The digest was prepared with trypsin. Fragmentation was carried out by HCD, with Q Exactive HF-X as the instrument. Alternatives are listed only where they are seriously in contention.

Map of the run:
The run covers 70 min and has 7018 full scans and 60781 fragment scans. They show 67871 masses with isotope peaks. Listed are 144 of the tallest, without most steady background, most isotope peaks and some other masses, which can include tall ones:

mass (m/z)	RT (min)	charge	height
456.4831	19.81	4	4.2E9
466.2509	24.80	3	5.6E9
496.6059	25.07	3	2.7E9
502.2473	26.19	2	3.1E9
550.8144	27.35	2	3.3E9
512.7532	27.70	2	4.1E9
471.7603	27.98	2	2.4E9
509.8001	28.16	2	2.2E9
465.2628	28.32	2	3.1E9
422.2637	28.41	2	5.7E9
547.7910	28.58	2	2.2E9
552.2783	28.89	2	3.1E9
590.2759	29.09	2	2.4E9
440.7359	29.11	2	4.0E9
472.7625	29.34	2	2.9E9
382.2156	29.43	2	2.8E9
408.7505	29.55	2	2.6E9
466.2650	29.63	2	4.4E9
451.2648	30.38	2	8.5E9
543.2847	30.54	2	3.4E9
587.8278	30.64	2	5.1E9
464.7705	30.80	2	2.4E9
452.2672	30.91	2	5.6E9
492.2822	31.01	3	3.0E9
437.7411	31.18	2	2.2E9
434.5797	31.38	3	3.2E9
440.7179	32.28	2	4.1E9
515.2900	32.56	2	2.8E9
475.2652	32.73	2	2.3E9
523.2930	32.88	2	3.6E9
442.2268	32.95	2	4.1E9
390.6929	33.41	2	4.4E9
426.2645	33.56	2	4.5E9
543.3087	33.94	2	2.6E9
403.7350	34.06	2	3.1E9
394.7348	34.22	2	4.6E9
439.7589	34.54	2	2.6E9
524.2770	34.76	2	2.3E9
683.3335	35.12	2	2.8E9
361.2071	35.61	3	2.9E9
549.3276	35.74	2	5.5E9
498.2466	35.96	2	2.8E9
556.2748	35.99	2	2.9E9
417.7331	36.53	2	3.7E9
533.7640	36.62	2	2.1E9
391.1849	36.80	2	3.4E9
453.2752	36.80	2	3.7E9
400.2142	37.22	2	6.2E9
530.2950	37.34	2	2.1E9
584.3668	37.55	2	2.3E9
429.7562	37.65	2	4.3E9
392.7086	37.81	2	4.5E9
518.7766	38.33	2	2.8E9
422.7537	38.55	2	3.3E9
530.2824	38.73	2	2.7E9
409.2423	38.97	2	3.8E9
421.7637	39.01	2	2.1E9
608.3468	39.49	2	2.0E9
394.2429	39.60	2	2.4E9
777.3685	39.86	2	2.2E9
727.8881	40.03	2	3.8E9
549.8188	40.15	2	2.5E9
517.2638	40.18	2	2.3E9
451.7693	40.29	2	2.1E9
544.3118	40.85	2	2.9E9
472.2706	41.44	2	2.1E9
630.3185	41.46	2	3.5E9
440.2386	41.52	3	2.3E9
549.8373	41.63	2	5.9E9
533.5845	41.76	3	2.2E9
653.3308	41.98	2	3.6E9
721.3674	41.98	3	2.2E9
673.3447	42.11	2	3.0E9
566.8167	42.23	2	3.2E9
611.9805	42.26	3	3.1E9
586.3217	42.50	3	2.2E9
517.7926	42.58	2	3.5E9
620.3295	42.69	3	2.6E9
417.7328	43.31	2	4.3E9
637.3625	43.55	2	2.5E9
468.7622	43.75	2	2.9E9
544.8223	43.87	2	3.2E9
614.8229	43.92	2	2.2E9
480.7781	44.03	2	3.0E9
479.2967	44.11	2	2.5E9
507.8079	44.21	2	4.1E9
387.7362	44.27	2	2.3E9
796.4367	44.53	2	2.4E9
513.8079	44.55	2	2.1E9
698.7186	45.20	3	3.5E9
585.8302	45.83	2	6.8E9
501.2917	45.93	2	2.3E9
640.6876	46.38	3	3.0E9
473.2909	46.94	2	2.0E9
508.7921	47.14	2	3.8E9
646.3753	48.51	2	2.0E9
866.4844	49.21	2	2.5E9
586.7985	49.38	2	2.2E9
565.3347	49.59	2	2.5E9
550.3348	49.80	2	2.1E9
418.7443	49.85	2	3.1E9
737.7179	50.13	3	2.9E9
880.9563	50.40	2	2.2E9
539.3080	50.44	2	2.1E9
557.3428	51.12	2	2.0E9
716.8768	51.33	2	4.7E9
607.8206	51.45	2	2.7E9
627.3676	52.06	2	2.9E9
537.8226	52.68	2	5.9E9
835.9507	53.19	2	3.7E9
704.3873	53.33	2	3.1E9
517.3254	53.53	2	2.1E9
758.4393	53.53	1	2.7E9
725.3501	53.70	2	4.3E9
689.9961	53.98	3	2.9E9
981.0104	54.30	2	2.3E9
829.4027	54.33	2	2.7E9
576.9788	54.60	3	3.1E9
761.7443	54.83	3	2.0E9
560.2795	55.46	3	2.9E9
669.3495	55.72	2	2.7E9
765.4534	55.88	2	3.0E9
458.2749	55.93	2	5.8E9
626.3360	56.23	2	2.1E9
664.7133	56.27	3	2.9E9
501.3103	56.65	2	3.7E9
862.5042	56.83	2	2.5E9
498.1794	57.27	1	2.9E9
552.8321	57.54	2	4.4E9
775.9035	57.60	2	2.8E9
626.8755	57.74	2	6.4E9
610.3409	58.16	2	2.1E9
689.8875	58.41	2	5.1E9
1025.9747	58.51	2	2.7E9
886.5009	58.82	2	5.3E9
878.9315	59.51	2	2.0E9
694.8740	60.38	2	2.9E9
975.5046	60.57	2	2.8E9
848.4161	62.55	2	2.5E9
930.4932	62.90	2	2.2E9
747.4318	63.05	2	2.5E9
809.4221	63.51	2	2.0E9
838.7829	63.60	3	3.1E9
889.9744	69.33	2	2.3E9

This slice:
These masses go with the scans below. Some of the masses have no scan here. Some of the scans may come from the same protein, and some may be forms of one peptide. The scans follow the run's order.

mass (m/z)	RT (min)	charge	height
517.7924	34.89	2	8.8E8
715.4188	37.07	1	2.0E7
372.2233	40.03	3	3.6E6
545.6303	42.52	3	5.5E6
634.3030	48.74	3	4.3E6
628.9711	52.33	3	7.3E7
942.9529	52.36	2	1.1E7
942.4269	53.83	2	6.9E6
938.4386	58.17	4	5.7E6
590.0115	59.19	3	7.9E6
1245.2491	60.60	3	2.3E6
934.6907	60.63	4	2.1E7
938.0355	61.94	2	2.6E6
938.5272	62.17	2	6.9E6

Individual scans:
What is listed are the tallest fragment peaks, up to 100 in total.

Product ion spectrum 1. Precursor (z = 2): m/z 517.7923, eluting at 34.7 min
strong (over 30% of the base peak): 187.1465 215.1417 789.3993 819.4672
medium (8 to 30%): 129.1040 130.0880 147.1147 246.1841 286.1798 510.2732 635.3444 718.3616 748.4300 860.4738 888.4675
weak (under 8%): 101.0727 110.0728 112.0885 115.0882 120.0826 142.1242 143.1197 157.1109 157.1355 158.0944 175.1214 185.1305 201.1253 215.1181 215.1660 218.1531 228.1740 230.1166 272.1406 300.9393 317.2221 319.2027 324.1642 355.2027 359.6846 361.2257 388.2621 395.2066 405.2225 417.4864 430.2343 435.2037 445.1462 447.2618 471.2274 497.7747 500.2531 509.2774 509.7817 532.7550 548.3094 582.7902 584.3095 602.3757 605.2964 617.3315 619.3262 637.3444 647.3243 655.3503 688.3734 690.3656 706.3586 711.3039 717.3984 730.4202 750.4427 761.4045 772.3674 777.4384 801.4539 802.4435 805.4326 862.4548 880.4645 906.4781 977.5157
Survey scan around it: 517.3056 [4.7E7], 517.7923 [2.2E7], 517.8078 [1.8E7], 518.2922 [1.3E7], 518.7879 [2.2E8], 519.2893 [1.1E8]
Identified fragments:
147.1147: y1
246.1841: y2
317.2221: y3
388.2621: y4
272.1406: b2
500.2531: b4
647.3243: b5
324.1642: b5 2+
718.3616: b6
359.6846: b6 2+
789.3993: b7
395.2066: b7 2+
888.4675: b8
129.1040: y1-H2O
130.0880: y1-NH3
228.1740: y2-H2O
772.3674: b7-NH3
619.3262: a5
690.3656: a6
761.4045: a7
860.4738: a8
509.2774: precursor-NH3 2+
112.0885: imm R-NH3
120.0826: imm F
Call: RDEVFAAVK - secure
Protein: diacetyl reductase [(S)-acetoin forming] (KIJ07_01135, A0ABS7V0Y1)
Likely co-fragmented peptide: TLALSTQTAK/2 at m/z 517.31, with b2 215.1417, y2 218.1531, b3 286.1798, y3 319.2027, y4 447.2618, y5 548.3094, y6 635.3444, y7 748.4300, y8 819.4672

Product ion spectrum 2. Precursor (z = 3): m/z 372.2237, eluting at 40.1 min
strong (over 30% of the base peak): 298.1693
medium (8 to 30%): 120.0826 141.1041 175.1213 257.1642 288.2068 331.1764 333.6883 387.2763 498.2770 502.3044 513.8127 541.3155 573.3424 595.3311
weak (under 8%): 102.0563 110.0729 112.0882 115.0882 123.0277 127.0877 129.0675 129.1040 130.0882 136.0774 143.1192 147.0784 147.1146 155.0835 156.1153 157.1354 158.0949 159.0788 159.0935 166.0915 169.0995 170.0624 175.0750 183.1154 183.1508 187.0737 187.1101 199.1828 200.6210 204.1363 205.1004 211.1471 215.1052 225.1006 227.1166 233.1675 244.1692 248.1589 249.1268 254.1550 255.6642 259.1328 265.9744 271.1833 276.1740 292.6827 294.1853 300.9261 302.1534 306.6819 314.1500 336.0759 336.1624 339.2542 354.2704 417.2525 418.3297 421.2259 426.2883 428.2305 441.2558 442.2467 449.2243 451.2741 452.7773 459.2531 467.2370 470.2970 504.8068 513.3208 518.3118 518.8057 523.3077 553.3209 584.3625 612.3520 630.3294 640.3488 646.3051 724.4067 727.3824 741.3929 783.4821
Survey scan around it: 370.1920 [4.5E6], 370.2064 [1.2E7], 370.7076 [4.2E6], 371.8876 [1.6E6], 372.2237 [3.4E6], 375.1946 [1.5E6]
Identified fragments:
175.1213: y1
288.2068: y2
387.2763: y3
502.3044: y4
573.3424: y5
783.4821: y7
470.2970: y8 2+
513.8127: y9 2+
175.0750: b2
331.1764: b3
166.0915: b3 2+
428.2305: b4
541.3155: b5
612.3520: b6
306.6819: b6 2+
727.3824: b7
158.0949: y1-NH3
271.1833: y2-NH3
504.8068: y9-H2O 2+
314.1500: b3-NH3
523.3077: b5-H2O
595.3311: b6-NH3
298.1693: b6-NH3 2+
147.0784: a2
513.3208: a5
584.3625: a6
159.0788: internal AD-CO
183.1508: internal PL-CO
187.0737: internal AD
187.1101: internal DV-CO
211.1471: internal PL
215.1052: internal DV
112.0882: imm R-NH3
Call: SSRPLADVLR at M+1 - secure
Protein: MarR family transcriptional regulator (KIJ07_01160, A0ABS7V0Z6)

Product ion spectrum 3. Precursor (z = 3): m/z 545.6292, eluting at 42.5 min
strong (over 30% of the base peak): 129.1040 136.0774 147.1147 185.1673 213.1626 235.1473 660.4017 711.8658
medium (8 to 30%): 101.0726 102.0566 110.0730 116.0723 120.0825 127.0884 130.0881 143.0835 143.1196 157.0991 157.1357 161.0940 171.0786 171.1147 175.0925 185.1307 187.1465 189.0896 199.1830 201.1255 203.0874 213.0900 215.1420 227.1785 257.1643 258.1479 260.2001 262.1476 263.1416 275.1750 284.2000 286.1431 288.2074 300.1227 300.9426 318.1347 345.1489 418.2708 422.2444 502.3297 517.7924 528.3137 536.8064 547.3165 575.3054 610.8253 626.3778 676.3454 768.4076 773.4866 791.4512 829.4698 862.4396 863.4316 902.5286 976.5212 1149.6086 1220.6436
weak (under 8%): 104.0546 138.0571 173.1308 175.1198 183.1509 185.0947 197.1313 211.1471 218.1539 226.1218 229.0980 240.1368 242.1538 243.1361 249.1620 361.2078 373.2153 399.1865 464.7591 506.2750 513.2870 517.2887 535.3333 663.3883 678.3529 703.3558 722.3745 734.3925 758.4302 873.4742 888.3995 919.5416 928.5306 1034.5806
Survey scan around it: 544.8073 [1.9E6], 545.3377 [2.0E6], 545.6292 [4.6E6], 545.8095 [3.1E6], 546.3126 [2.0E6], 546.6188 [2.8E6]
Identified fragments:
147.1147: y1
275.1750: y2
422.2444: y3
535.3333: y4
663.3883: y5
791.4512: y6
919.5416: y7
1034.5806: y8
517.7924: y8 2+
1149.6086: y9
575.3054: y9 2+
1220.6436: y10
610.8253: y10 2+
676.3454: y11 2+
711.8658: y12 2+
768.4076: y13 2+
213.1626: b2
284.2000: b3
129.1040: y1-H2O
130.0881: y1-NH3
257.1643: y2-H2O
258.1479: y2-NH3
902.5286: y7-NH3
703.3558: y12-NH3 2+
185.1673: a2
101.0726: imm Q
104.0546: imm M
120.0825: imm F
Call: VLAMADDKQQLFQK - secure
Protein: MarR family transcriptional regulator (KIJ07_01160, A0ABS7V0Z6)

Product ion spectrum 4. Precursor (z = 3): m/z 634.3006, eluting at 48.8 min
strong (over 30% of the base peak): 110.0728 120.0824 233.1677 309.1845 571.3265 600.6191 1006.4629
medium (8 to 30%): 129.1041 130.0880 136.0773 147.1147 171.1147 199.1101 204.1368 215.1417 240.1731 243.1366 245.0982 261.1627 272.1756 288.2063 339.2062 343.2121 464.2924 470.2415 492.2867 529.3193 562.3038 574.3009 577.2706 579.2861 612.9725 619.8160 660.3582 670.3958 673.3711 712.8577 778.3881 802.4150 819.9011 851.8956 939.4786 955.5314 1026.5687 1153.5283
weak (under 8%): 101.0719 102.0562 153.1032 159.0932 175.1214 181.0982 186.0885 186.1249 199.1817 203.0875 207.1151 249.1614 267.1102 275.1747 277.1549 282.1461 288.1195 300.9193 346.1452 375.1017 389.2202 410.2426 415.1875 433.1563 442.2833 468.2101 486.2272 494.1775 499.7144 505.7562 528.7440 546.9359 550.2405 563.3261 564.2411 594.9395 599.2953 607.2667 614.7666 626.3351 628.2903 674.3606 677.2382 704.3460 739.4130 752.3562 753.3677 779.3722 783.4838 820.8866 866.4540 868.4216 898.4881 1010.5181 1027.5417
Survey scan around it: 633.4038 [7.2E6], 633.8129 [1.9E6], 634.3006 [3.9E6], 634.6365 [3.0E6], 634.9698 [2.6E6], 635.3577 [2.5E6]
Identified fragments:
147.1147: y1
204.1368: y2
275.1747: y3
389.2202: y4
574.3009: y6
673.3711: y7
802.4150: y8
939.4786: y9
470.2415: y9 2+
1010.5181: y10
505.7562: y10 2+
562.3038: y11 2+
619.8160: y12 2+
712.8577: y13 2+
851.8956: y15 2+
600.6191: y16 3+
199.1101: b2
346.1452: b3
550.2405: b9 2+
614.7666: b10 2+
129.1041: y1-H2O
130.0880: y1-NH3
186.1249: y2-H2O
704.3460: y13-NH3 2+
819.9011: y15-CH4SO 2+
181.0982: b2-H2O
282.1461: b3-CH4SO
171.1147: a2
612.9725: precursor-CH4SO 3+
433.1563: internal MWD
101.0719: imm Q
102.0562: imm E
110.0728: imm H
159.0932: imm W
Call: TPM(+15.99)MWDIAHEVGQNAGK - probable; else TPMM(+15.99)WDIAHEVGQNAGK - outside chance
The site of the modification is ambiguous.
Protein: diacetyl reductase [(S)-acetoin forming] (KIJ07_01135, A0ABS7V0Y1)

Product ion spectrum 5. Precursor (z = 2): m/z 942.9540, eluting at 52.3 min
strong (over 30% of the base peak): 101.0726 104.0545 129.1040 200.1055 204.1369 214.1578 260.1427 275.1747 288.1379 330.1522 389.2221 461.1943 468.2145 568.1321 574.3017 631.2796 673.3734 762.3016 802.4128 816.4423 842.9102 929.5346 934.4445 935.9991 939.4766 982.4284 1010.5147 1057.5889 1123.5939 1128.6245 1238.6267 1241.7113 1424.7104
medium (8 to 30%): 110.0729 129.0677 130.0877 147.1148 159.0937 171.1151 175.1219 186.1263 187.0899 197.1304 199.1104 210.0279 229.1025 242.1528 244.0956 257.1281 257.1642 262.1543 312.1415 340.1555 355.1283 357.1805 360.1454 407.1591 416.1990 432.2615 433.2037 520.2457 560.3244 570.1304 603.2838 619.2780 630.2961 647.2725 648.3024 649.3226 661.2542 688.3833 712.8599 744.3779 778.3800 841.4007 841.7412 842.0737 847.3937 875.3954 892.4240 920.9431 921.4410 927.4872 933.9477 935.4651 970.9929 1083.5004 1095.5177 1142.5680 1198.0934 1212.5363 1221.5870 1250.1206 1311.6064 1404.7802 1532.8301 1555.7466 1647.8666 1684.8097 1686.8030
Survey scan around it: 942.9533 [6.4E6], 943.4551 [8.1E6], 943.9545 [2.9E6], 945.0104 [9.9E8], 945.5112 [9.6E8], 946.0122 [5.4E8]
Against scan 4, the neutral mass is about 15.99 Da lighter. Shared peaks include that scan's y3, y4, y6, y7, y8, y9, y10 and y13 2+. Shifted by that mass: that scan's b3 to 330.1522.
Identified fragments:
147.1148: y1
204.1369: y2
275.1747: y3
389.2221: y4
574.3017: y6
673.3734: y7
802.4128: y8
939.4766: y9
1010.5147: y10
1123.5939: y11
1238.6267: y12
1424.7104: y13
712.8599: y13 2+
1555.7466: y14
778.3800: y14 2+
1686.8030: y15
892.4240: y16 2+
199.1104: b2
330.1522: b3
461.1943: b4
647.2725: b5
762.3016: b6
875.3954: b7
1083.5004: b9
1212.5363: b10
1311.6064: b11
129.1040: y1-H2O
130.0877: y1-NH3
186.1263: y2-H2O
257.1642: y3-H2O
312.1415: b3-H2O
171.1151: a2
619.2780: a5
847.3937: a7
933.9477: precursor-H2O 2+
934.4445: precursor-NH3 2+
360.1454: internal PMM
661.2542: internal PMMWD
101.0726: imm Q
104.0545: imm M
110.0729: imm H
159.0937: imm W
Call: TPMMWDIAHEVGQNAGK - secure
Protein: diacetyl reductase [(S)-acetoin forming] (KIJ07_01135, A0ABS7V0Y1)

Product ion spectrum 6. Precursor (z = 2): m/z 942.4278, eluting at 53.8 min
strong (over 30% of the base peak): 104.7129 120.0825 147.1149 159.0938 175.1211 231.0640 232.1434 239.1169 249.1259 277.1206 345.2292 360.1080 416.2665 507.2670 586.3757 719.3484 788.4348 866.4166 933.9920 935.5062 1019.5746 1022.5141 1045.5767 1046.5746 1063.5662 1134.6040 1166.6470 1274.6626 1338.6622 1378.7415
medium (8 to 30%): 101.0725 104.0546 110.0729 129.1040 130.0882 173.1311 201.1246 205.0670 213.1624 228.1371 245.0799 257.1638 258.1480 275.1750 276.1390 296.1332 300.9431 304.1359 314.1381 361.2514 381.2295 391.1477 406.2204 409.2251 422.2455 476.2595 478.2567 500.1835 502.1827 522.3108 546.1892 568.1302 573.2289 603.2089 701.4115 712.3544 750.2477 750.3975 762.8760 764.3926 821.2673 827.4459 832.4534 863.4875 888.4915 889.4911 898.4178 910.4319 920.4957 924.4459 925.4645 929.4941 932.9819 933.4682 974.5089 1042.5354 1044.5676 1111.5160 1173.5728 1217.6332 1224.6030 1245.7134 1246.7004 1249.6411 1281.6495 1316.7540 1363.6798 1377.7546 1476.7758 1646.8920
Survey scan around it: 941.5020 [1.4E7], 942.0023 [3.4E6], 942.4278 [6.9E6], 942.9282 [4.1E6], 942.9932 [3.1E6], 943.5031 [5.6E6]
Identified fragments:
175.1211: y1
232.1434: y2
345.2292: y3
416.2665: y4
586.3757: y6
788.4348: y8
935.5062: y9
1063.5662: y10
1134.6040: y11
1281.6495: y12
1338.6622: y13
762.8760: y14 2+
231.0640: b2
360.1080: b3
546.1892: b4
603.2089: b5
750.2477: b6
1274.6626: y13-CH4SO
910.4319: precursor-CH4SO 2+
391.1477: internal WGM(+15.99)
101.0725: imm Q
104.0546: imm M
120.0825: imm F
159.0938: imm W
Call: DDEWGM(+15.99)AQFSDGIALGR - secure
Protein: diacetyl reductase [(S)-acetoin forming] (KIJ07_01135, A0ABS7V0Y1)
Likely co-fragmented peptide: HTGILNNLGVFPDTMQK/2 at m/z 943.00, with y1 147.1149, b2 239.1169, y2 275.1750, b4 409.2251, y4 507.2670, b5 522.3108, y6 719.3484, b7 750.3975, b8 863.4875, y7 866.4166, b10 1019.5746, y9 1022.5141, b11 1166.6470, y11 1249.6411, y12 1363.6798, y13 1476.7758

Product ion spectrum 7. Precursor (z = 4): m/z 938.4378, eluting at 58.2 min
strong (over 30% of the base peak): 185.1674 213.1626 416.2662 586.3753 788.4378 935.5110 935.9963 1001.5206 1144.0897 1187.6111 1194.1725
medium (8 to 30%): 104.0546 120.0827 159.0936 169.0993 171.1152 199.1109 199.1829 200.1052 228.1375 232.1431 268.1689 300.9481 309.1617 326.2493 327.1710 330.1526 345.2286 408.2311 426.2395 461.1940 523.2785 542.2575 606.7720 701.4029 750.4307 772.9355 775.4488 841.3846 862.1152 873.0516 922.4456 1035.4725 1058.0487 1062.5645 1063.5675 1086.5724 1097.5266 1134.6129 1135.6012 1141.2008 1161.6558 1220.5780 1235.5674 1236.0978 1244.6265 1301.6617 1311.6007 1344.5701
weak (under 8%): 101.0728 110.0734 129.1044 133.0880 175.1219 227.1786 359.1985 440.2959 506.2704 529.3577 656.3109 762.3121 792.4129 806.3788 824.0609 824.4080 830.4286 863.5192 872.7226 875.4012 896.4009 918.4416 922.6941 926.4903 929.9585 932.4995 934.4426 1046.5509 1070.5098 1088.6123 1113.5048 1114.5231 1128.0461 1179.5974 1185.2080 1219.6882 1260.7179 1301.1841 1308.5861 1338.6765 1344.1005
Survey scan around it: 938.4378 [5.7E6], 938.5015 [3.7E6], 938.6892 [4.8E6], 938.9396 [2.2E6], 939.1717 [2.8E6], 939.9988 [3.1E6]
Identified fragments:
175.1219: y1
232.1431: y2
345.2286: y3
416.2662: y4
529.3577: y5
586.3753: y6
701.4029: y7
788.4378: y8
935.5110: y9
1063.5675: y10
1134.6129: y11
1338.6765: y13
1070.5098: y20 2+
199.1109: b2
330.1526: b3
461.1940: b4
762.3121: b6
875.4012: b7
606.7720: b10 2+
1311.6007: b11
656.3109: b11 2+
841.3846: b15 2+
1113.5048: b20 2+
1308.5861: b23 2+
872.7226: b23 3+
1344.1005: b24 2+
896.4009: b24 3+
1046.5509: y10-NH3
523.2785: y10-H2O 2+
171.1152: a2
101.0728: imm Q
104.0546: imm M
110.0734: imm H
120.0827: imm F
159.0936: imm W
873.0516: b23 3+ isotope
Call: TPMMWDIAHEVGQNAGKDDEWGM(+15.99)AQFSDGIALGR at M+1 - favoured; else TPMMWDIAHEVGQNAGKDDEW(+15.99)GMAQFSDGIALGR at M+1 - outside chance
The site of the modification is ambiguous.
Protein: diacetyl reductase [(S)-acetoin forming] (KIJ07_01135, A0ABS7V0Y1)

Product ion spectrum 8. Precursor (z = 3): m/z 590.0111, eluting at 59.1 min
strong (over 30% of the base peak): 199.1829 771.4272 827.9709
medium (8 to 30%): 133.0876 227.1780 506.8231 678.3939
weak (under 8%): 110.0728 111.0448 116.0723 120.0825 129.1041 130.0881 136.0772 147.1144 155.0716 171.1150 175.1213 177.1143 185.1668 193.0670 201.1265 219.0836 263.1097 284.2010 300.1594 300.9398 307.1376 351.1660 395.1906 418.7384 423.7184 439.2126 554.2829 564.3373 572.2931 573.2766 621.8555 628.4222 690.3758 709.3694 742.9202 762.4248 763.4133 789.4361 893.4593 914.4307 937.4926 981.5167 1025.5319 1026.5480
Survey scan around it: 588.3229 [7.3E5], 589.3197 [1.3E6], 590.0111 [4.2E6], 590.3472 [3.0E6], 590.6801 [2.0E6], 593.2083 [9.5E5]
Identified fragments:
175.1213: y1
628.4222: y5
506.8231: y8 2+
564.3373: y9 2+
621.8555: y10 2+
678.3939: y11 2+
742.9202: y12 2+
771.4272: y13 2+
827.9709: y14 2+
227.1780: b2
284.2010: b3
762.4248: y13-H2O 2+
199.1829: a2
171.1150: internal LG
300.1594: internal LGE
Call: ILGEIDDIRDVLLQR - secure
Protein: MarR family transcriptional regulator (KIJ07_01160, A0ABS7V0Z6)

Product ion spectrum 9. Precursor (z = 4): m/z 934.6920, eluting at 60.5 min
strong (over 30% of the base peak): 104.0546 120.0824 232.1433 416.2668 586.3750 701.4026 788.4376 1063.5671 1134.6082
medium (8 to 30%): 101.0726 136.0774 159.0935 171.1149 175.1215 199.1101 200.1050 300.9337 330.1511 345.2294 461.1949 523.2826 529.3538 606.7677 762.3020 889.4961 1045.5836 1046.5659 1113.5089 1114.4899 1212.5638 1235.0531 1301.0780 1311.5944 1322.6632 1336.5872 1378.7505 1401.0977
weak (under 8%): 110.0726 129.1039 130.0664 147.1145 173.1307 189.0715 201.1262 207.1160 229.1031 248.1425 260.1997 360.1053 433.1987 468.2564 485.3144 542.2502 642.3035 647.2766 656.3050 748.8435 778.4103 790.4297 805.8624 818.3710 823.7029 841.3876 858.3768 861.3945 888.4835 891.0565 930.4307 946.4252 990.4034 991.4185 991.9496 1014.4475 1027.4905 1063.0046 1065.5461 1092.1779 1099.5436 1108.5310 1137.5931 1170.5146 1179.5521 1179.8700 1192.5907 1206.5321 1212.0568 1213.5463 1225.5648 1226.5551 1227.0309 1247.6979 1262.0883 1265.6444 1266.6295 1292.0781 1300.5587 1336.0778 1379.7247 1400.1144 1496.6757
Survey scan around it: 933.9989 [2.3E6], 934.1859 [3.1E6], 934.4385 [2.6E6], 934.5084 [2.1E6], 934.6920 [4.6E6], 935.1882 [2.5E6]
Identified fragments:
175.1215: y1
232.1433: y2
345.2294: y3
416.2668: y4
529.3538: y5
586.3750: y6
701.4026: y7
788.4376: y8
468.2564: y9 2+
1063.5671: y10
1134.6082: y11
1265.6444: y12
1322.6632: y13
1212.0568: y23 2+
199.1101: b2
330.1511: b3
461.1949: b4
647.2766: b5
762.3020: b6
946.4252: b8
542.2502: b9 2+
606.7677: b10 2+
1311.5944: b11
656.3050: b11 2+
1496.6757: b13
748.8435: b13 2+
805.8624: b14 2+
841.3876: b15 2+
1113.5089: b20 2+
1206.5321: b21 2+
1235.0531: b22 2+
823.7029: b22 3+
1300.5587: b23 2+
1336.0778: b24 2+
891.0565: b24 3+
1400.1144: b25 2+
523.2826: y10-H2O 2+
861.3945: b16-NH3 2+
1226.5551: b22-NH3 2+
1292.0781: b23-NH3 2+
171.1149: a2
433.1987: a4
189.0715: internal GM
200.1050: internal AQ
229.1031: internal PM
360.1053: internal DDE
101.0726: imm Q
104.0546: imm M
110.0726: imm H
120.0824: imm F
159.0935: imm W
1212.5638: y23 2+ isotope
1336.5872: b24 2+ isotope
Call: TPMMWDIAHEVGQNAGKDDEWGMAQFSDGIALGR at M+2 - secure
Protein: diacetyl reductase [(S)-acetoin forming] (KIJ07_01135, A0ABS7V0Y1)

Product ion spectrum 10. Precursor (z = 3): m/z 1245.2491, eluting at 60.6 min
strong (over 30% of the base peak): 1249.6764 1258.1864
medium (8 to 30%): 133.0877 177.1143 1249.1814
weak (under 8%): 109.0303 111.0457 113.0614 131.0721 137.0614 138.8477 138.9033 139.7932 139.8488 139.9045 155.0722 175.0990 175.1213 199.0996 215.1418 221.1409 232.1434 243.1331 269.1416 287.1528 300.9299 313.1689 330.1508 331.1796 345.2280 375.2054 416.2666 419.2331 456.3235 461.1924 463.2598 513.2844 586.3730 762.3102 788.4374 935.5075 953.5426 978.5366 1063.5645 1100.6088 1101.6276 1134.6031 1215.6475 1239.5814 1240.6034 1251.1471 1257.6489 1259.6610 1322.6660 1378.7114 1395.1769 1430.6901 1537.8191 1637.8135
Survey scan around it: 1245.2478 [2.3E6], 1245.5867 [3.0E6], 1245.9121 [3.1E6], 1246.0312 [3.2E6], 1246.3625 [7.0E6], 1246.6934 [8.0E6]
Relative to scan 5, the neutral mass is about 1848.83 Da heavier. Shared peaks include that scan's b3, b4 and b6.
Identified fragments:
175.1213: y1
232.1434: y2
345.2280: y3
416.2666: y4
586.3730: y6
788.4374: y8
935.5075: y9
1063.5645: y10
1134.6031: y11
1322.6660: y13
330.1508: b3
461.1924: b4
762.3102: b6
1239.5814: precursor-NH3 3+
Call: TPMMWDIAHEVGQNAGKDDEWGMAQFSDGIALGR - probable
Protein: diacetyl reductase [(S)-acetoin forming] (KIJ07_01135, A0ABS7V0Y1)

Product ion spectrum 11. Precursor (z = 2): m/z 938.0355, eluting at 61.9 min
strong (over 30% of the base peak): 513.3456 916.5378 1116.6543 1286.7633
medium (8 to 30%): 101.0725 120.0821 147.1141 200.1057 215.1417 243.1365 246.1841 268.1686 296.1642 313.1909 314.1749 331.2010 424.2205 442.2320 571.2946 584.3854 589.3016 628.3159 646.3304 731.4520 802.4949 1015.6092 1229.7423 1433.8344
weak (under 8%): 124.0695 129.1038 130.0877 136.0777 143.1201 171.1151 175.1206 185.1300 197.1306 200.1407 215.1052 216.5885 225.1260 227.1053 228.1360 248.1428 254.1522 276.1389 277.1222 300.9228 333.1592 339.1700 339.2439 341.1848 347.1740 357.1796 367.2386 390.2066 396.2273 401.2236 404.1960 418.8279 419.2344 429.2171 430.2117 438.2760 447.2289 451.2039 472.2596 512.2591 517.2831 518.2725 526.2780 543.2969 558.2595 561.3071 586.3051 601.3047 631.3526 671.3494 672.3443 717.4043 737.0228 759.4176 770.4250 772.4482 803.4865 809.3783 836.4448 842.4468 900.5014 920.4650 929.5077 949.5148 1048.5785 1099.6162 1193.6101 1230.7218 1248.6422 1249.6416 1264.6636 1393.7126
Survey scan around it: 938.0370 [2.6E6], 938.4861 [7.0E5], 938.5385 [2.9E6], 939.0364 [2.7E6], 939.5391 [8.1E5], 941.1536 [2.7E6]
Identified fragments:
147.1141: y1
246.1841: y2
513.3456: y5
584.3854: y6
731.4520: y7
802.4949: y8
916.5378: y9
1015.6092: y10
1116.6543: y11
1229.7423: y12
1286.7633: y13
1433.8344: y14
243.1365: b2
314.1749: b3
442.2320: b4
589.3016: b5
646.3304: b6
759.4176: b7
129.1038: y1-H2O
130.0877: y1-NH3
1099.6162: y11-NH3
772.4482: y15-H2O 2+
225.1260: b2-H2O
296.1642: b3-H2O
424.2205: b4-H2O
571.2946: b5-H2O
628.3159: b6-H2O
842.4468: b8-H2O
215.1417: a2
561.3071: a5
929.5077: precursor-NH3 2+
143.1201: internal GI-CO
171.1151: internal GI
185.1300: internal LA
200.1057: internal AQ
248.1428: internal QF-CO
268.1686: internal PGI
276.1389: internal QF
313.1909: internal LAQ
333.1592: internal QFG
347.1740: internal AQF
367.2386: internal PGIV
404.1960: internal AQFG
419.2344: internal FGIT
101.0725: imm Q
120.0821: imm F
Call: ELAQFGITVNAFAPGIVK - secure
Protein: diacetyl reductase [(S)-acetoin forming] (KIJ07_01135, A0ABS7V0Y1)

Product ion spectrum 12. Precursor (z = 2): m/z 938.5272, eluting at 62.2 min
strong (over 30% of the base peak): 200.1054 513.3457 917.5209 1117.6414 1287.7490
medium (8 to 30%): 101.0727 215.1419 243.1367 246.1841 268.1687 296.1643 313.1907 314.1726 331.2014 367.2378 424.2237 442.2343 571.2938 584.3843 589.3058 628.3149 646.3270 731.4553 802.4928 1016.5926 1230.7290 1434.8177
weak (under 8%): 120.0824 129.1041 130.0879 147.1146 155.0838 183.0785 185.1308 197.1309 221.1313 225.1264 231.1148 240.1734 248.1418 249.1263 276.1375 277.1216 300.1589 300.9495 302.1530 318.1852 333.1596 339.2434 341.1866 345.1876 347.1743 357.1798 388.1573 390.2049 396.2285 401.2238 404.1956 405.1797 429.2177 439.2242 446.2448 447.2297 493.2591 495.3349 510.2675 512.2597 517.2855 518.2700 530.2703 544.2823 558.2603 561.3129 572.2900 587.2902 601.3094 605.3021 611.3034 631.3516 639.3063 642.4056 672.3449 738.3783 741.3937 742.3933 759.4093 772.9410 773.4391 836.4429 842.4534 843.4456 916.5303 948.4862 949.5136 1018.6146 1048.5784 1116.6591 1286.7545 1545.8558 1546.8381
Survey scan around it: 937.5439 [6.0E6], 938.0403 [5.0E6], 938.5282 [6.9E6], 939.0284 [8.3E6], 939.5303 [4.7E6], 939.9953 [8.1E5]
Compared with scan 11, this peptide measures about 0.98 Da heavier. The peaks in common include scan 11's b6, b7, y1, y2, y5, y6, y7 and y8. Shifted by that mass: scan 11's y9 to 917.5209, y10 to 1016.5926, y11 to 1117.6414, y12 to 1230.7290, y13 to 1287.7490.
Identified fragments:
147.1146: y1
246.1841: y2
513.3457: y5
584.3843: y6
731.4553: y7
802.4928: y8
917.5209: y9
1016.5926: y10
1117.6414: y11
1230.7290: y12
1287.7490: y13
1434.8177: y14
243.1367: b2
314.1726: b3
442.2343: b4
589.3058: b5
646.3270: b6
759.4093: b7
129.1041: y1-H2O
130.0879: y1-NH3
1545.8558: y15-NH3
772.9410: y15-H2O 2+
225.1264: b2-H2O
296.1643: b3-H2O
424.2237: b4-H2O
571.2938: b5-H2O
628.3149: b6-H2O
742.3933: b7-NH3
842.4534: b8-H2O
215.1419: a2
561.3129: a5
155.0838: internal PG
185.1308: internal LA
200.1054: internal AQ
248.1418: internal QF-CO
268.1687: internal PGI
276.1375: internal QF
313.1907: internal LAQ
318.1852: internal FGI
333.1596: internal QFG
347.1743: internal AQF
367.2378: internal PGIV
404.1956: internal AQFG
405.1797: internal N(+0.98)AFA
446.2448: internal QFGI
101.0727: imm Q
120.0824: imm F
773.4391: y15-H2O 2+ isotope
Call: ELAQFGITVN(+0.98)AFAPGIVK - secure
Protein: diacetyl reductase [(S)-acetoin forming] (KIJ07_01135, A0ABS7V0Y1)

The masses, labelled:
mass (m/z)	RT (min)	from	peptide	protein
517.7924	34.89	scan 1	RDEVFAAVK	diacetyl reductase [(S)-acetoin forming] (A0ABS7V0Y1)
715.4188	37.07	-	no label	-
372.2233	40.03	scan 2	SSRPLADVLR at M+1	MarR family transcriptional regulator (A0ABS7V0Z6)
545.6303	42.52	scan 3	VLAMADDKQQLFQK	MarR family transcriptional regulator (A0ABS7V0Z6)
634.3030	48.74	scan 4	TPM(+15.99)MWDIAHEVGQNAGK (site uncertain)	diacetyl reductase [(S)-acetoin forming] (A0ABS7V0Y1)
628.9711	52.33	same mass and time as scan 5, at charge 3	TPMMWDIAHEVGQNAGK	diacetyl reductase [(S)-acetoin forming] (A0ABS7V0Y1)
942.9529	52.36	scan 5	TPMMWDIAHEVGQNAGK	diacetyl reductase [(S)-acetoin forming] (A0ABS7V0Y1)
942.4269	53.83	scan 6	DDEWGM(+15.99)AQFSDGIALGR	diacetyl reductase [(S)-acetoin forming] (A0ABS7V0Y1)
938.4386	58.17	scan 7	TPMMWDIAHEVGQNAGKDDEWGM(+15.99)AQFSDGIALGR at M+1 (site uncertain)	diacetyl reductase [(S)-acetoin forming] (A0ABS7V0Y1)
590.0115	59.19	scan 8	ILGEIDDIRDVLLQR	MarR family transcriptional regulator (A0ABS7V0Z6)
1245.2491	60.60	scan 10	TPMMWDIAHEVGQNAGKDDEWGMAQFSDGIALGR	diacetyl reductase [(S)-acetoin forming] (A0ABS7V0Y1)
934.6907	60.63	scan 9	TPMMWDIAHEVGQNAGKDDEWGMAQFSDGIALGR at M+2	diacetyl reductase [(S)-acetoin forming] (A0ABS7V0Y1)
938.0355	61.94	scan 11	ELAQFGITVNAFAPGIVK	diacetyl reductase [(S)-acetoin forming] (A0ABS7V0Y1)
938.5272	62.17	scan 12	ELAQFGITVN(+0.98)AFAPGIVK	diacetyl reductase [(S)-acetoin forming] (A0ABS7V0Y1)

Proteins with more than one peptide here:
- Scans 1, 4, 5, 6, 7, 9, 10, 11 and 12: 5 peptides of diacetyl reductase [(S)-acetoin forming] (KIJ07_01135, A0ABS7V0Y1). These scans cover residues 63-71 and 169-220 of its 256 residues.
- Scans 2, 3 and 8: 3 peptides of MarR family transcriptional regulator (KIJ07_01160, A0ABS7V0Z6). These scans cover residues 94-132 of its 151 residues.